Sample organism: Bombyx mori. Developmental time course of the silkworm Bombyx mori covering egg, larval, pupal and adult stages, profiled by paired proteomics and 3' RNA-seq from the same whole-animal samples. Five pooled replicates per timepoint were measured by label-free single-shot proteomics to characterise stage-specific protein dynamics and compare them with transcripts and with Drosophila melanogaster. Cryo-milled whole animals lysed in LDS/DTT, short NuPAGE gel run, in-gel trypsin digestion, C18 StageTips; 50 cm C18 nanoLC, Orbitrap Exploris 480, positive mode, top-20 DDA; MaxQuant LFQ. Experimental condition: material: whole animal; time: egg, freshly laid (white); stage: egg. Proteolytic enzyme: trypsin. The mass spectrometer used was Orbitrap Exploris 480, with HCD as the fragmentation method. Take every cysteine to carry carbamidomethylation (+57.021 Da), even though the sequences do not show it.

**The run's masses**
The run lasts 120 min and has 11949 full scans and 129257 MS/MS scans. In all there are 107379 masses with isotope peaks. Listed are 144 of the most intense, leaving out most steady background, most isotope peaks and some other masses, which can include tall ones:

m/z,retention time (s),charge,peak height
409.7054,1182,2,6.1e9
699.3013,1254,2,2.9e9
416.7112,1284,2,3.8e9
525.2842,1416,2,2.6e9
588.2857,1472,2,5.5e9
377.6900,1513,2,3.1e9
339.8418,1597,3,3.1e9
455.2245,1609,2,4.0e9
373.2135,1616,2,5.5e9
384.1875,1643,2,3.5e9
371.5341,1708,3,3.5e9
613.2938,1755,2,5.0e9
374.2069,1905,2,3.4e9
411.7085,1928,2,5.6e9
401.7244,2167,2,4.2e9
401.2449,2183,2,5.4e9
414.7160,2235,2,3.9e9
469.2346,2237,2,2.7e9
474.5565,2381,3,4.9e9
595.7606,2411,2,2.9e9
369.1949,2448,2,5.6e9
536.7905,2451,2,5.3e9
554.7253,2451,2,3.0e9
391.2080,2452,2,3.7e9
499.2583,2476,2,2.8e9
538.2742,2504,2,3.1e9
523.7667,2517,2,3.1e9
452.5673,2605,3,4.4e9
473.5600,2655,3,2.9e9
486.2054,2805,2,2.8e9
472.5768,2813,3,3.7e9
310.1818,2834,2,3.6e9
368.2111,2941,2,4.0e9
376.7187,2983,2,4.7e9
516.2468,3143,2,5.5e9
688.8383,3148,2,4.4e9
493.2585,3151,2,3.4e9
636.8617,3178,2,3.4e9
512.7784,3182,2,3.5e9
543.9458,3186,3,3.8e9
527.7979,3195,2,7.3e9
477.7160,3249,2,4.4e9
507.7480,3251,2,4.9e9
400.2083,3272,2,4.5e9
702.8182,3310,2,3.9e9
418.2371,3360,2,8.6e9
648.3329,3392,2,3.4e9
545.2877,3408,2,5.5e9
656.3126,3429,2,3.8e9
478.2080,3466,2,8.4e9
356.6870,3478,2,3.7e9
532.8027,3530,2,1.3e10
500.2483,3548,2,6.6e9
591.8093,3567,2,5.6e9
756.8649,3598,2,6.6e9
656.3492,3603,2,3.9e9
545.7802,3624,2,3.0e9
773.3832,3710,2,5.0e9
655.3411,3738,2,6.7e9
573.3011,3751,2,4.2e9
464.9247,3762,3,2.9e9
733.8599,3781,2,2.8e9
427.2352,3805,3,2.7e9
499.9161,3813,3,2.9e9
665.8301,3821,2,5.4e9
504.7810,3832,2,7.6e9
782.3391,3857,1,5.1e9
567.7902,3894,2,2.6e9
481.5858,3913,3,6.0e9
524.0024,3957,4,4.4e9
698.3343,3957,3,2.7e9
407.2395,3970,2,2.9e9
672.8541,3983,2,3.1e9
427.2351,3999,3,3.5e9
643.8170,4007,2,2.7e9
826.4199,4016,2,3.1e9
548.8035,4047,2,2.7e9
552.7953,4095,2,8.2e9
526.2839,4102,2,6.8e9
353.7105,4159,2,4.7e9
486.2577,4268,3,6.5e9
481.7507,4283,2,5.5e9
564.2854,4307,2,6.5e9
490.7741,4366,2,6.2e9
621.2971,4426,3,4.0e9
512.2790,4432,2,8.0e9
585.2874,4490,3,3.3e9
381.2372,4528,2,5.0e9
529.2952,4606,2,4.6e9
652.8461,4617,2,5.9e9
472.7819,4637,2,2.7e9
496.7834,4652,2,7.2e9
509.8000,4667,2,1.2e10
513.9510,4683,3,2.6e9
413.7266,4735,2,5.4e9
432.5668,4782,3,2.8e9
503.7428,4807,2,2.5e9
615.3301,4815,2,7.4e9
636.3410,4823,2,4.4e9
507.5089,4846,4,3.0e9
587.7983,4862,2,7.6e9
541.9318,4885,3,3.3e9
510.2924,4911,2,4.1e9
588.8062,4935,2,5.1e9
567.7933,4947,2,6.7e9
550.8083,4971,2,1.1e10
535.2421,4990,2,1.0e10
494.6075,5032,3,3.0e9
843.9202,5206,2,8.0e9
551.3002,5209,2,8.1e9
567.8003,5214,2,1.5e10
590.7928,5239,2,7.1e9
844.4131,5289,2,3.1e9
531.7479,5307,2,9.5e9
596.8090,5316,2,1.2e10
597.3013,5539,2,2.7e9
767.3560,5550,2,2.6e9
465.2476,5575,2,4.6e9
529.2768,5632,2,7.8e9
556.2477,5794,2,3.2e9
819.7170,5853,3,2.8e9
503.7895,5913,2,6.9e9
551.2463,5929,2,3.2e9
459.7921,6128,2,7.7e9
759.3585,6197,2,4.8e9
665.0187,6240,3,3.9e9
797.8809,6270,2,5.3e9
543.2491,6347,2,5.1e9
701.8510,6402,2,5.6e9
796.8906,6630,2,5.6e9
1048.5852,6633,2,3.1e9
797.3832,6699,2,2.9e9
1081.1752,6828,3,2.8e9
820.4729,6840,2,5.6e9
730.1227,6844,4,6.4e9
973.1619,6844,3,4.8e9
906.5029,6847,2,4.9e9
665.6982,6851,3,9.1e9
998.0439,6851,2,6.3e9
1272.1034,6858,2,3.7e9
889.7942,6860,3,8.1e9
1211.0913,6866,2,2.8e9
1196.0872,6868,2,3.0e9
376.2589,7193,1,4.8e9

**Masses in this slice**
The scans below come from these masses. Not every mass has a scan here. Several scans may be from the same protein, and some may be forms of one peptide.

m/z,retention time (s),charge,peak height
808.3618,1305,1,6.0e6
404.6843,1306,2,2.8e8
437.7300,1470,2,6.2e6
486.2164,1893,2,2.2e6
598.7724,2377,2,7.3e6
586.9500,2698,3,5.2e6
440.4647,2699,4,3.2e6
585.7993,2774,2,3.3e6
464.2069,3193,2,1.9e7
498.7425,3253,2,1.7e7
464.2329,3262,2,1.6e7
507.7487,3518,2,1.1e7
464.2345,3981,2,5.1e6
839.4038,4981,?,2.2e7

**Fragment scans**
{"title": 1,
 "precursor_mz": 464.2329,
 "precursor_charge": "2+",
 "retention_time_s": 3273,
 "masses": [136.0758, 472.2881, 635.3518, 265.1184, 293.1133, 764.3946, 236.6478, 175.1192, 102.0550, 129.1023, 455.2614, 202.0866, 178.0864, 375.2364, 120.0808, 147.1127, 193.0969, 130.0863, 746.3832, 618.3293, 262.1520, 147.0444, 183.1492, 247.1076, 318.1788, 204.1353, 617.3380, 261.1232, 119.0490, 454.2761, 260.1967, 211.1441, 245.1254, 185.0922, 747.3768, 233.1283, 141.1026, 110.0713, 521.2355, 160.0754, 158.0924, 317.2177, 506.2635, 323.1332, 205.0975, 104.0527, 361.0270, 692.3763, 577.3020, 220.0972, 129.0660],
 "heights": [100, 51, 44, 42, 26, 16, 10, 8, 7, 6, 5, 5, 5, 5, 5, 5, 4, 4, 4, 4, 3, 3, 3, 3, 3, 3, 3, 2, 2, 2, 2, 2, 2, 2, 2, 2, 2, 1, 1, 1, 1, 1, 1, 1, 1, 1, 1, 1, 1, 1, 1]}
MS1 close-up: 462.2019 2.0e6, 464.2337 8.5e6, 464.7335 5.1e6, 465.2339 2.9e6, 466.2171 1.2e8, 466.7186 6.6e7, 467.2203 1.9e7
Fragment assignments: immonium Y 136.08, y4 472.29, y5 635.35, a2 265.12, b2 293.11, y6 764.39, y4(2+) 236.65, y1 175.12, immonium E 102.06, y4-NH3 455.26, y3 375.24, y6-H2O 746.38, y5-NH3 618.33, y2 262.15, internal PL-CO 183.15, y5(2+) 318.18, y5-H2O 617.34, internal YP 261.12, y4-H2O 454.28, internal PL 211.14, y2-NH3 245.13, internal YP-CO 233.13, y1-NH3 158.09
Candidates:
1. YEYPLSR [99%]
From: Vitellogenin (VG, Q27309)

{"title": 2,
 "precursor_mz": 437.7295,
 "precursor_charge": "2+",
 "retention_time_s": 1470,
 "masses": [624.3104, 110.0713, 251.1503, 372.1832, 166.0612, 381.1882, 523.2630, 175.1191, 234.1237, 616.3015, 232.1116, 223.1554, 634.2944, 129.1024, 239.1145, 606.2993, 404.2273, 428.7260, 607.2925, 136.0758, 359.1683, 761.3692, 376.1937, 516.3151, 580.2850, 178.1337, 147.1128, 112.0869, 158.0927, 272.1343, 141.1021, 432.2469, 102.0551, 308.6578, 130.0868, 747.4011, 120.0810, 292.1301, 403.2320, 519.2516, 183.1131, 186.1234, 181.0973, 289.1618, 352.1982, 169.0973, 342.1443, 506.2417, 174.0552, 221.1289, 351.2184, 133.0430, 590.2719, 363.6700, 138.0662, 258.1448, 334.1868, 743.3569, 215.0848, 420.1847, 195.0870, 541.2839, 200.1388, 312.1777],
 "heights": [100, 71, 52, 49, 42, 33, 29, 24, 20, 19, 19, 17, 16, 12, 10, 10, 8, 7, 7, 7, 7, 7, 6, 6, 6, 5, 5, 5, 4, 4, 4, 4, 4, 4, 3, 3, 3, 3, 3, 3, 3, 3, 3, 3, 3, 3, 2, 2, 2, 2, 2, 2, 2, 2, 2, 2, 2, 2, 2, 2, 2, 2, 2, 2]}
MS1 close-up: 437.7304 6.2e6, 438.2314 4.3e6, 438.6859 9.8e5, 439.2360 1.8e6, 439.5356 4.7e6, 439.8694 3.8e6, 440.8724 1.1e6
Fragment assignments: y5 624.31, immonium H 110.07, b2 251.15, y6-H2O(2+) 372.18, y6(2+) 381.19, y4 523.26, y1 175.12, a2 223.16, internal HT 239.11, y5-H2O 606.30, parent-H2O(2+) 428.73, y3-NH3 359.17, y6 761.37, y3 376.19, immonium R-NH3 112.09, y1-NH3 158.09, y2-NH3 272.13, immonium F 120.08, y2 289.16, b3 352.20, b3-H2O 334.19, y6-H2O 743.36
Candidates:
1. IHTFSNR [99%]
From: Vitellogenin (VG, Q27309)

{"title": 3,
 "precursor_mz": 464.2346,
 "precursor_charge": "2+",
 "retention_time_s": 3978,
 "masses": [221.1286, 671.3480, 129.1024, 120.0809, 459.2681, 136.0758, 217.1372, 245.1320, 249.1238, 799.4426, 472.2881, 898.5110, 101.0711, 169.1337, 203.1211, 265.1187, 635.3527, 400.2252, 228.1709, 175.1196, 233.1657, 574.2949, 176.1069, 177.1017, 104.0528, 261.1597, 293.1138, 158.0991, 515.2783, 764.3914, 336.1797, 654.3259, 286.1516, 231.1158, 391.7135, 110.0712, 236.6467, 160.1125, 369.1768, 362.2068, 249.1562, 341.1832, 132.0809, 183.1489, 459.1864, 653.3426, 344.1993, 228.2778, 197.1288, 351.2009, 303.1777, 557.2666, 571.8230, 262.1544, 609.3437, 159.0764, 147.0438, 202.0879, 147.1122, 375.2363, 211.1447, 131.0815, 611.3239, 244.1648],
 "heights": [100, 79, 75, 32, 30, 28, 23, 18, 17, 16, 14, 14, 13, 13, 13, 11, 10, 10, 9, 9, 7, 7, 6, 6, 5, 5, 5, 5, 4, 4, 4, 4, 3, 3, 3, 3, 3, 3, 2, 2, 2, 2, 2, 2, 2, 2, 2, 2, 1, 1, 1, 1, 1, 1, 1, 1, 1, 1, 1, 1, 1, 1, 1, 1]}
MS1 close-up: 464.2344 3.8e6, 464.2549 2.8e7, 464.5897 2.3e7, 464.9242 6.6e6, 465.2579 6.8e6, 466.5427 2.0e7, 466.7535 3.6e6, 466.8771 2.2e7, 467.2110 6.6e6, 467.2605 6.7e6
The same precursor as scan 1, but 12 min later. Recurring here: that scan's b2, y1, y2, y3, y4, y4(2+), y5 and y6.
Fragment assignments: immonium Y 136.08, y4 472.29, a2 265.12, y5 635.35, y1 175.12, b2 293.11, y6 764.39, y4(2+) 236.65, y2 262.15, y3 375.24
Candidates:
1. YEYPLSR [90%]
From: Vitellogenin (VG, Q27309)

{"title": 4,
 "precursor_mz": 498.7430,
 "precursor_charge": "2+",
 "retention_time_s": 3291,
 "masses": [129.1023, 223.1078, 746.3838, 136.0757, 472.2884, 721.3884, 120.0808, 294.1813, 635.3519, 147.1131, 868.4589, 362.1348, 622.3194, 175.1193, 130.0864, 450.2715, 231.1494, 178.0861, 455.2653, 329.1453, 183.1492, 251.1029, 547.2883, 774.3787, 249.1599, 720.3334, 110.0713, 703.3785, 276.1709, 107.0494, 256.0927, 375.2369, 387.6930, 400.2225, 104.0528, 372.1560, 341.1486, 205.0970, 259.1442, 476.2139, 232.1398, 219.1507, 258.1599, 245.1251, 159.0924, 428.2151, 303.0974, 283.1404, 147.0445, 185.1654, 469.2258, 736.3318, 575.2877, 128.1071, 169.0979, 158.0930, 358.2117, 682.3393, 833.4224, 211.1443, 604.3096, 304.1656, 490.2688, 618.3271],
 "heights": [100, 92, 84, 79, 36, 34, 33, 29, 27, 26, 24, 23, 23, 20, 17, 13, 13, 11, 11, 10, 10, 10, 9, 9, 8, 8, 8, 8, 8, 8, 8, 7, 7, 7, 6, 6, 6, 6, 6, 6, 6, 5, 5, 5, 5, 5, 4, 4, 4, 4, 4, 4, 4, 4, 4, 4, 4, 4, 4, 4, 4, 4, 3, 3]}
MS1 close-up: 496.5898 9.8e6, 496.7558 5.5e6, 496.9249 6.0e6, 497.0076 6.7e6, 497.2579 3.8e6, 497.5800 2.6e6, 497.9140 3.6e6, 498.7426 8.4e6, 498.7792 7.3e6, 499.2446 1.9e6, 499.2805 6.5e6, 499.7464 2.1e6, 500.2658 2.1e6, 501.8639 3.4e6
Compared with scan 3, this peptide measures about 69.02 Da heavier. The peaks in common include scan 3's y1, y3, y4 and y5. Shifted by that mass: that scan's b2 to 362.13 (b3 here).
Fragment assignments: a2 223.11, y6 746.38, immonium Y 136.08, y4 472.29, y5 635.35, b3 362.13, y1 175.12, y4-NH3 455.27, internal PL-CO 183.15, b2 251.10, y3 375.24, internal E[Dehydrated]YP 372.16, y2-NH3 245.13, y1-NH3 158.09, y3-NH3 358.21, internal PL 211.14, y5-NH3 618.33
Candidates:
1. SYE[Dehydrated]YPLSR [90%]
From: Vitellogenin (VG, Q27309)

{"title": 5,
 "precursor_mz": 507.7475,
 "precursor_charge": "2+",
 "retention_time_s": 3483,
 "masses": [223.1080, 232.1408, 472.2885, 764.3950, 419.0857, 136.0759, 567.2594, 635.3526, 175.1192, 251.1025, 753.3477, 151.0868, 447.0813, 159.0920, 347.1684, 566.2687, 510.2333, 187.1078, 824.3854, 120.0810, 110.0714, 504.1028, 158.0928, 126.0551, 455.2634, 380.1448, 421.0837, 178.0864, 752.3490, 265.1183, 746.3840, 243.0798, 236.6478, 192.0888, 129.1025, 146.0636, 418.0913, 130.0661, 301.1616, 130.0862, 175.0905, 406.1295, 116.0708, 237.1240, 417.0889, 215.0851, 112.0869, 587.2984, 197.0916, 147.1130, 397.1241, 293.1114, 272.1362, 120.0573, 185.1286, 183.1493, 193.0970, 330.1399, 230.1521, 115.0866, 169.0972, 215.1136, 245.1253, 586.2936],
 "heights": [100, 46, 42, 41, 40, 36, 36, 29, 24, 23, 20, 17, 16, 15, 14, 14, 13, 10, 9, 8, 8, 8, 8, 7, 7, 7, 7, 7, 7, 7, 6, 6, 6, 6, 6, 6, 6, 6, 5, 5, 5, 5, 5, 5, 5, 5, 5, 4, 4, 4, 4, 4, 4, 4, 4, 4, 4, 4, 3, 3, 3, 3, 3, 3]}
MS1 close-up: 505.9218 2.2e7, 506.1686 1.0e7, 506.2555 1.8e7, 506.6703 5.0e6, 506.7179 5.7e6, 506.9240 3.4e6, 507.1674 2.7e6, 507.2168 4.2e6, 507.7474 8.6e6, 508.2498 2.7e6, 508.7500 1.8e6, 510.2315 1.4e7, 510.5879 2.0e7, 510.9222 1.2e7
Compared with scan 4, this peptide measures about 18.01 Da heavier. Shared peaks include that scan's b2, y1, y4 and y5. Shifted by that mass: scan 4's b3 to 380.14, y6 to 764.40.
Fragment assignments: a2 223.11, y4 472.29, y6 764.40, immonium Y 136.08, y5 635.35, y1 175.12, b2 251.10, b6 753.35, y1-NH3 158.09, y4-NH3 455.26, b3 380.14, internal YE-CO 265.12, y6-H2O 746.38, y4(2+) 236.65, immonium R-NH3 112.09, internal YE 293.11, y2-NH3 245.13
Candidates:
1. SYEYPLSR [99%]
From: Vitellogenin (VG, Q27309)

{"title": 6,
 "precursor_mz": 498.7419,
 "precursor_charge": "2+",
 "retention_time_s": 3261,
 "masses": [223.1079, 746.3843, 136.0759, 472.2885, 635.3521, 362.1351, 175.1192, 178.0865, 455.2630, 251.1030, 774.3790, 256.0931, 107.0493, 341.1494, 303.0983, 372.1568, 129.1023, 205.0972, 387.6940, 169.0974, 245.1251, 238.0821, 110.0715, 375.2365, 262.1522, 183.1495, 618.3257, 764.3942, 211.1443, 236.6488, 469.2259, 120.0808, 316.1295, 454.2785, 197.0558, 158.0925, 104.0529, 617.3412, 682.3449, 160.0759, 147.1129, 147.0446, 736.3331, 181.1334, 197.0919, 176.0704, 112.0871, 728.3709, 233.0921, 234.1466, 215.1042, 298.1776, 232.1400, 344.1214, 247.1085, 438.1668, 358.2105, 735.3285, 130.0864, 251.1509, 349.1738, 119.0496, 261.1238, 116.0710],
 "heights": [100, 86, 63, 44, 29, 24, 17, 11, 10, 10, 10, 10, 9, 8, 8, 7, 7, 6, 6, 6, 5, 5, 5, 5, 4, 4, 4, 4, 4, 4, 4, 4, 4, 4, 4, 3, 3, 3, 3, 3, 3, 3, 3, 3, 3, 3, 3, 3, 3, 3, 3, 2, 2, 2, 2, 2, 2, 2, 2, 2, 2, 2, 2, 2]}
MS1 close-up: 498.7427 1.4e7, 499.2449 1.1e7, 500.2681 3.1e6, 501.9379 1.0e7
The same precursor as scan 4. The peaks in common include that scan's b2, b3, y1, y3, y4, y5 and y6.
Fragment assignments: a2 223.11, y6 746.38, immonium Y 136.08, y4 472.29, y5 635.35, b3 362.14, y1 175.12, y4-NH3 455.26, b2 251.10, internal E[Dehydrated]YP 372.16, y2-NH3 245.13, y3 375.24, y2 262.15, internal PL-CO 183.15, y5-NH3 618.33, internal PL 211.14, y4(2+) 236.65, y4-H2O 454.28, y1-NH3 158.09, y5-H2O 617.34, immonium R-NH3 112.09, y6-H2O 728.37, b2-H2O 233.09, internal PLS 298.18, b3-H2O 344.12, internal YE[Dehydrated]Y 438.17, y3-NH3 358.21, internal YP 261.12
Candidates:
1. SYE[Dehydrated]YPLSR [90%]
From: Vitellogenin (VG, Q27309)

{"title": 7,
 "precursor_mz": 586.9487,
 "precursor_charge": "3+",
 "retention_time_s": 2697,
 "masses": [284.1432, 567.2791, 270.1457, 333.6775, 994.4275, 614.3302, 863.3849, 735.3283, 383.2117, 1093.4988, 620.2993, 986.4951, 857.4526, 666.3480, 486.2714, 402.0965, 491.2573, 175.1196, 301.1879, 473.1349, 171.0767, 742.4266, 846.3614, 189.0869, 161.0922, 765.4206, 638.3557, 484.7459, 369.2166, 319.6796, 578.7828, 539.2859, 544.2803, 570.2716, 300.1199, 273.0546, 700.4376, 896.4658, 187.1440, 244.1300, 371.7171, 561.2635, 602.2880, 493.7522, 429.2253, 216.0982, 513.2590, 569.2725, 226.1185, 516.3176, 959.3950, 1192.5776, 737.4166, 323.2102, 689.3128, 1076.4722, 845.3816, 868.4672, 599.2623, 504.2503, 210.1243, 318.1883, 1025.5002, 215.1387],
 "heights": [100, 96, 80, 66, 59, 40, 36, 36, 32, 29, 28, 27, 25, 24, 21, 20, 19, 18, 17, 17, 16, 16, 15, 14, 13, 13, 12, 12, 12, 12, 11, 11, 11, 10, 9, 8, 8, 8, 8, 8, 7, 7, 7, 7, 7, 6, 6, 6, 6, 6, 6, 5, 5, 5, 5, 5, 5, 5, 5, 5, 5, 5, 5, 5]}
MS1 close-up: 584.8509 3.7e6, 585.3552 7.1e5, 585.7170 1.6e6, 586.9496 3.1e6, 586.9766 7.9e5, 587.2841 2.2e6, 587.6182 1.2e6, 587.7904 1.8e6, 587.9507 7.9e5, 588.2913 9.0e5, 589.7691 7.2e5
Fragment assignments: b4(2+) 284.14, b4 567.28, b5(2+) 333.68, y8 994.43, y7 863.38, y6 735.33, b6(2+) 383.21, y9 1093.50, y5 620.30, b5 666.35, y4 491.26, y1 175.12, internal ST-H2O 171.08, y7-NH3 846.36, internal ST 189.09, internal ST-CO 161.09, b6 765.42, a5 638.36, a4 539.29, b9(2+) 570.27, b7 896.47, y5-H2O 602.29, a6 737.42, y9-NH3 1076.47, y7-H2O 845.38, a7 868.47, b8-NH3(2+) 504.25
Candidates:
1. RSWHVVMQDESTQR [99%]
From: Vitellogenin (VG, Q27309)

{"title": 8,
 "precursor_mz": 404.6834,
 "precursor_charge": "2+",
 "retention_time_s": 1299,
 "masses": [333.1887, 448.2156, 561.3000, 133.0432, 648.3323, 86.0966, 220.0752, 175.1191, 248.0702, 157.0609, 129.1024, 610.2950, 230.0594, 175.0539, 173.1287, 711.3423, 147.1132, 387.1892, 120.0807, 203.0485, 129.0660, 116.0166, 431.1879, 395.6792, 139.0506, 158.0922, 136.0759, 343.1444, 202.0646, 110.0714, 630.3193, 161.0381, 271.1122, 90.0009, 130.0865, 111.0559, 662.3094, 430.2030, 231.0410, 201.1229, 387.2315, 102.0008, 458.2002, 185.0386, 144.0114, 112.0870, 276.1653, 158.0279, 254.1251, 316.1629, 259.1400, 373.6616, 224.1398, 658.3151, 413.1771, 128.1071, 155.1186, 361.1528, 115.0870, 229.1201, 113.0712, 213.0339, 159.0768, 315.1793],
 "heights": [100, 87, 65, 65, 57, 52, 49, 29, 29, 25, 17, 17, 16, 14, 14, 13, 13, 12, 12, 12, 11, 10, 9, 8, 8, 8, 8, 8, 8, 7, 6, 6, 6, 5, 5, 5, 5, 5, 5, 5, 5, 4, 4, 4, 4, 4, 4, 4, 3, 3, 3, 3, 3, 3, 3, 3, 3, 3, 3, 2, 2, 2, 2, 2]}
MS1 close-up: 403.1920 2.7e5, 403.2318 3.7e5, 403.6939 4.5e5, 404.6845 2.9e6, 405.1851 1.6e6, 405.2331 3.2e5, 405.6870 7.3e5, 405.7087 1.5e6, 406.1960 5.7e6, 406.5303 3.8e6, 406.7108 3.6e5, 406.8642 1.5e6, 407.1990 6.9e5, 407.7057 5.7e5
Fragment assignments: y3 333.19, y4 448.22, y5 561.30, a1 133.04, y6 648.33, immonium L/I 86.10, a2 220.08, y1 175.12, b2 248.07, b2-H2O 230.06, internal SI-CO 173.13, internal IDGT 387.19, y4-NH3 431.19, parent-H2O(2+) 395.68, y1-NH3 158.09, b3-H2O 343.14, y6-H2O 630.32, y4-H2O 430.20, internal SI 201.12, immonium R-NH3 112.09, y2 276.17, y3-NH3 316.16, y2-NH3 259.14, b3 361.15, internal ID 229.12, internal GT 159.08, y3-H2O 315.18
Candidates:
1. CSIDGTR [99%]
From: Vitellogenin (VG, Q27309)

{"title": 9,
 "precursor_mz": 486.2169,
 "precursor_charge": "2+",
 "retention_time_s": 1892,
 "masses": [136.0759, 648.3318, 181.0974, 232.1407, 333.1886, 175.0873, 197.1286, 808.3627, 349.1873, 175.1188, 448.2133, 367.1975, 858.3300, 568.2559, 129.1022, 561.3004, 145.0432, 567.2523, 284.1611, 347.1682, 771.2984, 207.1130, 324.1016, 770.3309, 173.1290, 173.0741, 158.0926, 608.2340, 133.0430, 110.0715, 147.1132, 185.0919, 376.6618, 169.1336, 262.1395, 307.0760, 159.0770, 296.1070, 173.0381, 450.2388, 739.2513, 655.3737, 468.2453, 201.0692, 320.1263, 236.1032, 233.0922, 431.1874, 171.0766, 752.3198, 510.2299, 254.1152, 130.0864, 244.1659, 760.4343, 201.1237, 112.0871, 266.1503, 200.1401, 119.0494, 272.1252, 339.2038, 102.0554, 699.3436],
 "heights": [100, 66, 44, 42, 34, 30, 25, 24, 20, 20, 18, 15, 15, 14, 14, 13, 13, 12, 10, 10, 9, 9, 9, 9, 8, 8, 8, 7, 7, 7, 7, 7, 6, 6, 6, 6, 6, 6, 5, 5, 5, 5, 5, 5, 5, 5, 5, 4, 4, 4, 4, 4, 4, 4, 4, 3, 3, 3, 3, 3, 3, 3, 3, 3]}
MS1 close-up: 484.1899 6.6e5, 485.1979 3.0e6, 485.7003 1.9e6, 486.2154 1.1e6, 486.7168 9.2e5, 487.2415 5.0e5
Compared with scan 8, the neutral mass is about 163.07 Da heavier. The peaks in common include that scan's y1, y3, y4, y5 and y6.
Fragment assignments: immonium Y 136.08, y6 648.33, y3 333.19, y7 808.36, y1 175.12, y4 448.21, y5 561.30, b2 324.10, y1-NH3 158.09, immonium C(cam) 133.04, a2 296.11, y4-NH3 431.19, immonium R-NH3 112.09
Candidates:
1. YCSIDGTR [99%]
From: Vitellogenin (VG, Q27309)

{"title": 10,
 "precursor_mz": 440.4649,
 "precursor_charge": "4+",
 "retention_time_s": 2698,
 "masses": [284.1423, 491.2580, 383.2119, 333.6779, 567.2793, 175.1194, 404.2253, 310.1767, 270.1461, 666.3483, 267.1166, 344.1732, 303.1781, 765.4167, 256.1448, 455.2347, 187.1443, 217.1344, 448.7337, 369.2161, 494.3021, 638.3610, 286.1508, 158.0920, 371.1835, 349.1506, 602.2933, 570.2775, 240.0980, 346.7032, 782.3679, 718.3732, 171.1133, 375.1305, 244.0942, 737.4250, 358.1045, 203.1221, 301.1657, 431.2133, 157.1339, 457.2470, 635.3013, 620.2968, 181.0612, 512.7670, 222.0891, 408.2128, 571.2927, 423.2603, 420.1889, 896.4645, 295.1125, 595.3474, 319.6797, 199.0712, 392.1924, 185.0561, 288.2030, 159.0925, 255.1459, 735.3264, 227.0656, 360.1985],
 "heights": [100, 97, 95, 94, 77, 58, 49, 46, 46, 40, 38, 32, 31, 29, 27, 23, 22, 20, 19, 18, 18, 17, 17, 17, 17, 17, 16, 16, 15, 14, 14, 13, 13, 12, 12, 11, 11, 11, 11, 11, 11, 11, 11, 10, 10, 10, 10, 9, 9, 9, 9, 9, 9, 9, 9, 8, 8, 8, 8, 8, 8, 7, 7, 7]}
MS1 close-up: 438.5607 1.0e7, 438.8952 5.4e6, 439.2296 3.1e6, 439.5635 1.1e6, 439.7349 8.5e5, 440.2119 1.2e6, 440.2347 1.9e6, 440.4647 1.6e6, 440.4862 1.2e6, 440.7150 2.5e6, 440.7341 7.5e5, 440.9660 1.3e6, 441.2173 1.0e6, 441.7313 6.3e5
Same neutral mass as scan 7, in a different charge state and at about the same time. Recurring here: scan 7's b6, b6(2+), b7, b9(2+), y1, y4, y5 and y6.
Fragment assignments: b4(2+) 284.14, y4 491.26, b6(2+) 383.21, b5(2+) 333.68, b4 567.28, y1 175.12, y3 404.23, b5 666.35, y2 303.18, b6 765.42, b7(2+) 448.73, y2-NH3 286.15, y1-NH3 158.09, y5-H2O 602.29, b9(2+) 570.28, internal QD 244.09, a6 737.43, y5 620.30, b8(2+) 512.77, b7 896.46, immonium W 159.09, y6 735.33
Candidates:
1. RSWHVVMQDESTQR [99%]
From: Vitellogenin (VG, Q27309)

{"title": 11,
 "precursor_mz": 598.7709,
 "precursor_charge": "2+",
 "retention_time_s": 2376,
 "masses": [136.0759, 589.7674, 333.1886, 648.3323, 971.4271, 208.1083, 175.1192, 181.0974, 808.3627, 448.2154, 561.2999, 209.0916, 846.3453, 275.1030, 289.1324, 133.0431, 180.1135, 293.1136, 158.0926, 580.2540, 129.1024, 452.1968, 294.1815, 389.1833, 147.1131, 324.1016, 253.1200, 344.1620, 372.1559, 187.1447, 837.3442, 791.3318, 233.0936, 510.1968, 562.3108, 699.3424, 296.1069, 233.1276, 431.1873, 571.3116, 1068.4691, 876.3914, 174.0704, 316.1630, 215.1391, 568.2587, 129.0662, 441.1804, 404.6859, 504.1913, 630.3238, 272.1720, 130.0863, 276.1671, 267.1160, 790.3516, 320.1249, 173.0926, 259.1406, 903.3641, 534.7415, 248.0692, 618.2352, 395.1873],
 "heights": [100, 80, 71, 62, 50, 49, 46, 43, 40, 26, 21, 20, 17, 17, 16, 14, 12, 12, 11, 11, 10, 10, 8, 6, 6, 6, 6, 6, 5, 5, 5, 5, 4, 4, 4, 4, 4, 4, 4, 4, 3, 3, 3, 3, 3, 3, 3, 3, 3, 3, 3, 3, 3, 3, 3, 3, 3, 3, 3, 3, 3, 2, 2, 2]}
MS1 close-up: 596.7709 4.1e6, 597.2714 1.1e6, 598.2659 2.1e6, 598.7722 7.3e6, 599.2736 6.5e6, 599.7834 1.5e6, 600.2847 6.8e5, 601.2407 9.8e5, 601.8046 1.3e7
Compared with scan 9, this peptide measures about 225.11 Da heavier. Recurring here: scan 9's y1, y3, y4, y5, y6 and y7.
Fragment assignments: immonium Y 136.08, parent-H2O(2+) 589.77, y3 333.19, y6 648.33, y8 971.43, b2-H2O 208.11, y1 175.12, y7 808.36, y4 448.22, y5 561.30, b2-NH3 209.09, b7-H2O 846.35, immonium C(cam) 133.04, y1-NH3 158.09, b3 389.18, internal YC 324.10, b3-NH3 372.16, y7-NH3 791.33, internal YC-CO 296.11, y4-NH3 431.19, y3-NH3 316.16, y7(2+) 404.69, y6-H2O 630.32, y2 276.17, y7-H2O 790.35, y2-NH3 259.14, b8-H2O 903.36, y9(2+) 534.74, internal CS 248.07, b5-H2O 618.24
Candidates:
1. QPYCSIDGTR [99%]
From: Vitellogenin (VG, Q27309)

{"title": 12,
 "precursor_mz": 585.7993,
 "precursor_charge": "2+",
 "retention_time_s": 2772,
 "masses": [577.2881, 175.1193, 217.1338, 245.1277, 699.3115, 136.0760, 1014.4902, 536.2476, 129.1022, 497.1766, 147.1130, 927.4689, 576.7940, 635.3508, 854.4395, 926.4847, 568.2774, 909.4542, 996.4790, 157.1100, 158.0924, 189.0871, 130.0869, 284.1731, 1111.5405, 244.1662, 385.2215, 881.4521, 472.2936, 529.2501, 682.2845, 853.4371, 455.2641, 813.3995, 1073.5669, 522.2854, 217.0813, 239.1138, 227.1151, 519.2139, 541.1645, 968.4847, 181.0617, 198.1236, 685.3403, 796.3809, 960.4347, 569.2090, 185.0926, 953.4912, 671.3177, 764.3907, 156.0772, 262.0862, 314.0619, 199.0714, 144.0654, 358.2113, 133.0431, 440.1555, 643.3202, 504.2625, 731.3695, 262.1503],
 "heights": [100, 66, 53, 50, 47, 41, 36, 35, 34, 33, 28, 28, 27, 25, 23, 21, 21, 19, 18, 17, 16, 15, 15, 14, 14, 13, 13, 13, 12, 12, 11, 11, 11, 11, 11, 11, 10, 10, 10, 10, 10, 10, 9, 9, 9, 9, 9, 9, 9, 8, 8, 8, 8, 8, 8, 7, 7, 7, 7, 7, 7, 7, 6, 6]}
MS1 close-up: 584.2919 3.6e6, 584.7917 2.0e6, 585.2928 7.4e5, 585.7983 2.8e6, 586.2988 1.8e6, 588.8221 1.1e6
Compared with scan 5, this peptide measures about 156.10 Da heavier. Recurring here: that scan's y1, y4, y5 and y6. Moved by the same mass: scan 5's b3 to 536.25 (b4 here), b6 to 909.45 (b7 here).
Fragment assignments: parent-NH3(2+) 577.29, y1 175.12, y2-NH3 245.13, b5 699.31, immonium Y 136.08, y8 1014.49, b4 536.25, y7 927.47, parent-H2O(2+) 576.79, y5 635.35, b7 909.45, b8 996.48, y1-H2O 157.11, y1-NH3 158.09, a7 881.45, y4 472.29, b5-NH3 682.28, y4-NH3 455.26, b2-NH3 227.12, b4-NH3 519.21, a8 968.48, a5 671.32, y6 764.39, y3-NH3 358.21, y2 262.15
Candidates:
1. RSYEYPLSR [99%]
From: Vitellogenin (VG, Q27309)

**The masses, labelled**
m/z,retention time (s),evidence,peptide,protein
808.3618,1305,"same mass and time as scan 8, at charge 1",CSIDGTR,VG
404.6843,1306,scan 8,CSIDGTR,VG
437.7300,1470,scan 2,IHTFSNR,VG
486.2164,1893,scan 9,YCSIDGTR,VG
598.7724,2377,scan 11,QPYCSIDGTR,VG
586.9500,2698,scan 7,RSWHVVMQDESTQR,VG
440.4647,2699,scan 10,RSWHVVMQDESTQR,VG
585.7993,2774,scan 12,RSYEYPLSR,VG
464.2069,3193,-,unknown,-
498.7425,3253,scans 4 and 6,SYE[Dehydrated]YPLSR,VG
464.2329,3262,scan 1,YEYPLSR,VG
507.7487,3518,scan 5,SYEYPLSR,VG
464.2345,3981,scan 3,YEYPLSR,VG
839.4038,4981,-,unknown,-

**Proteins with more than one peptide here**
- Scans 1, 2, 3, 4, 5, 6, 7, 8, 9, 10, 11 and 12: 8 peptides of Vitellogenin (VG, Q27309). These scans cover residues 1448-1485 of its 1782 residues.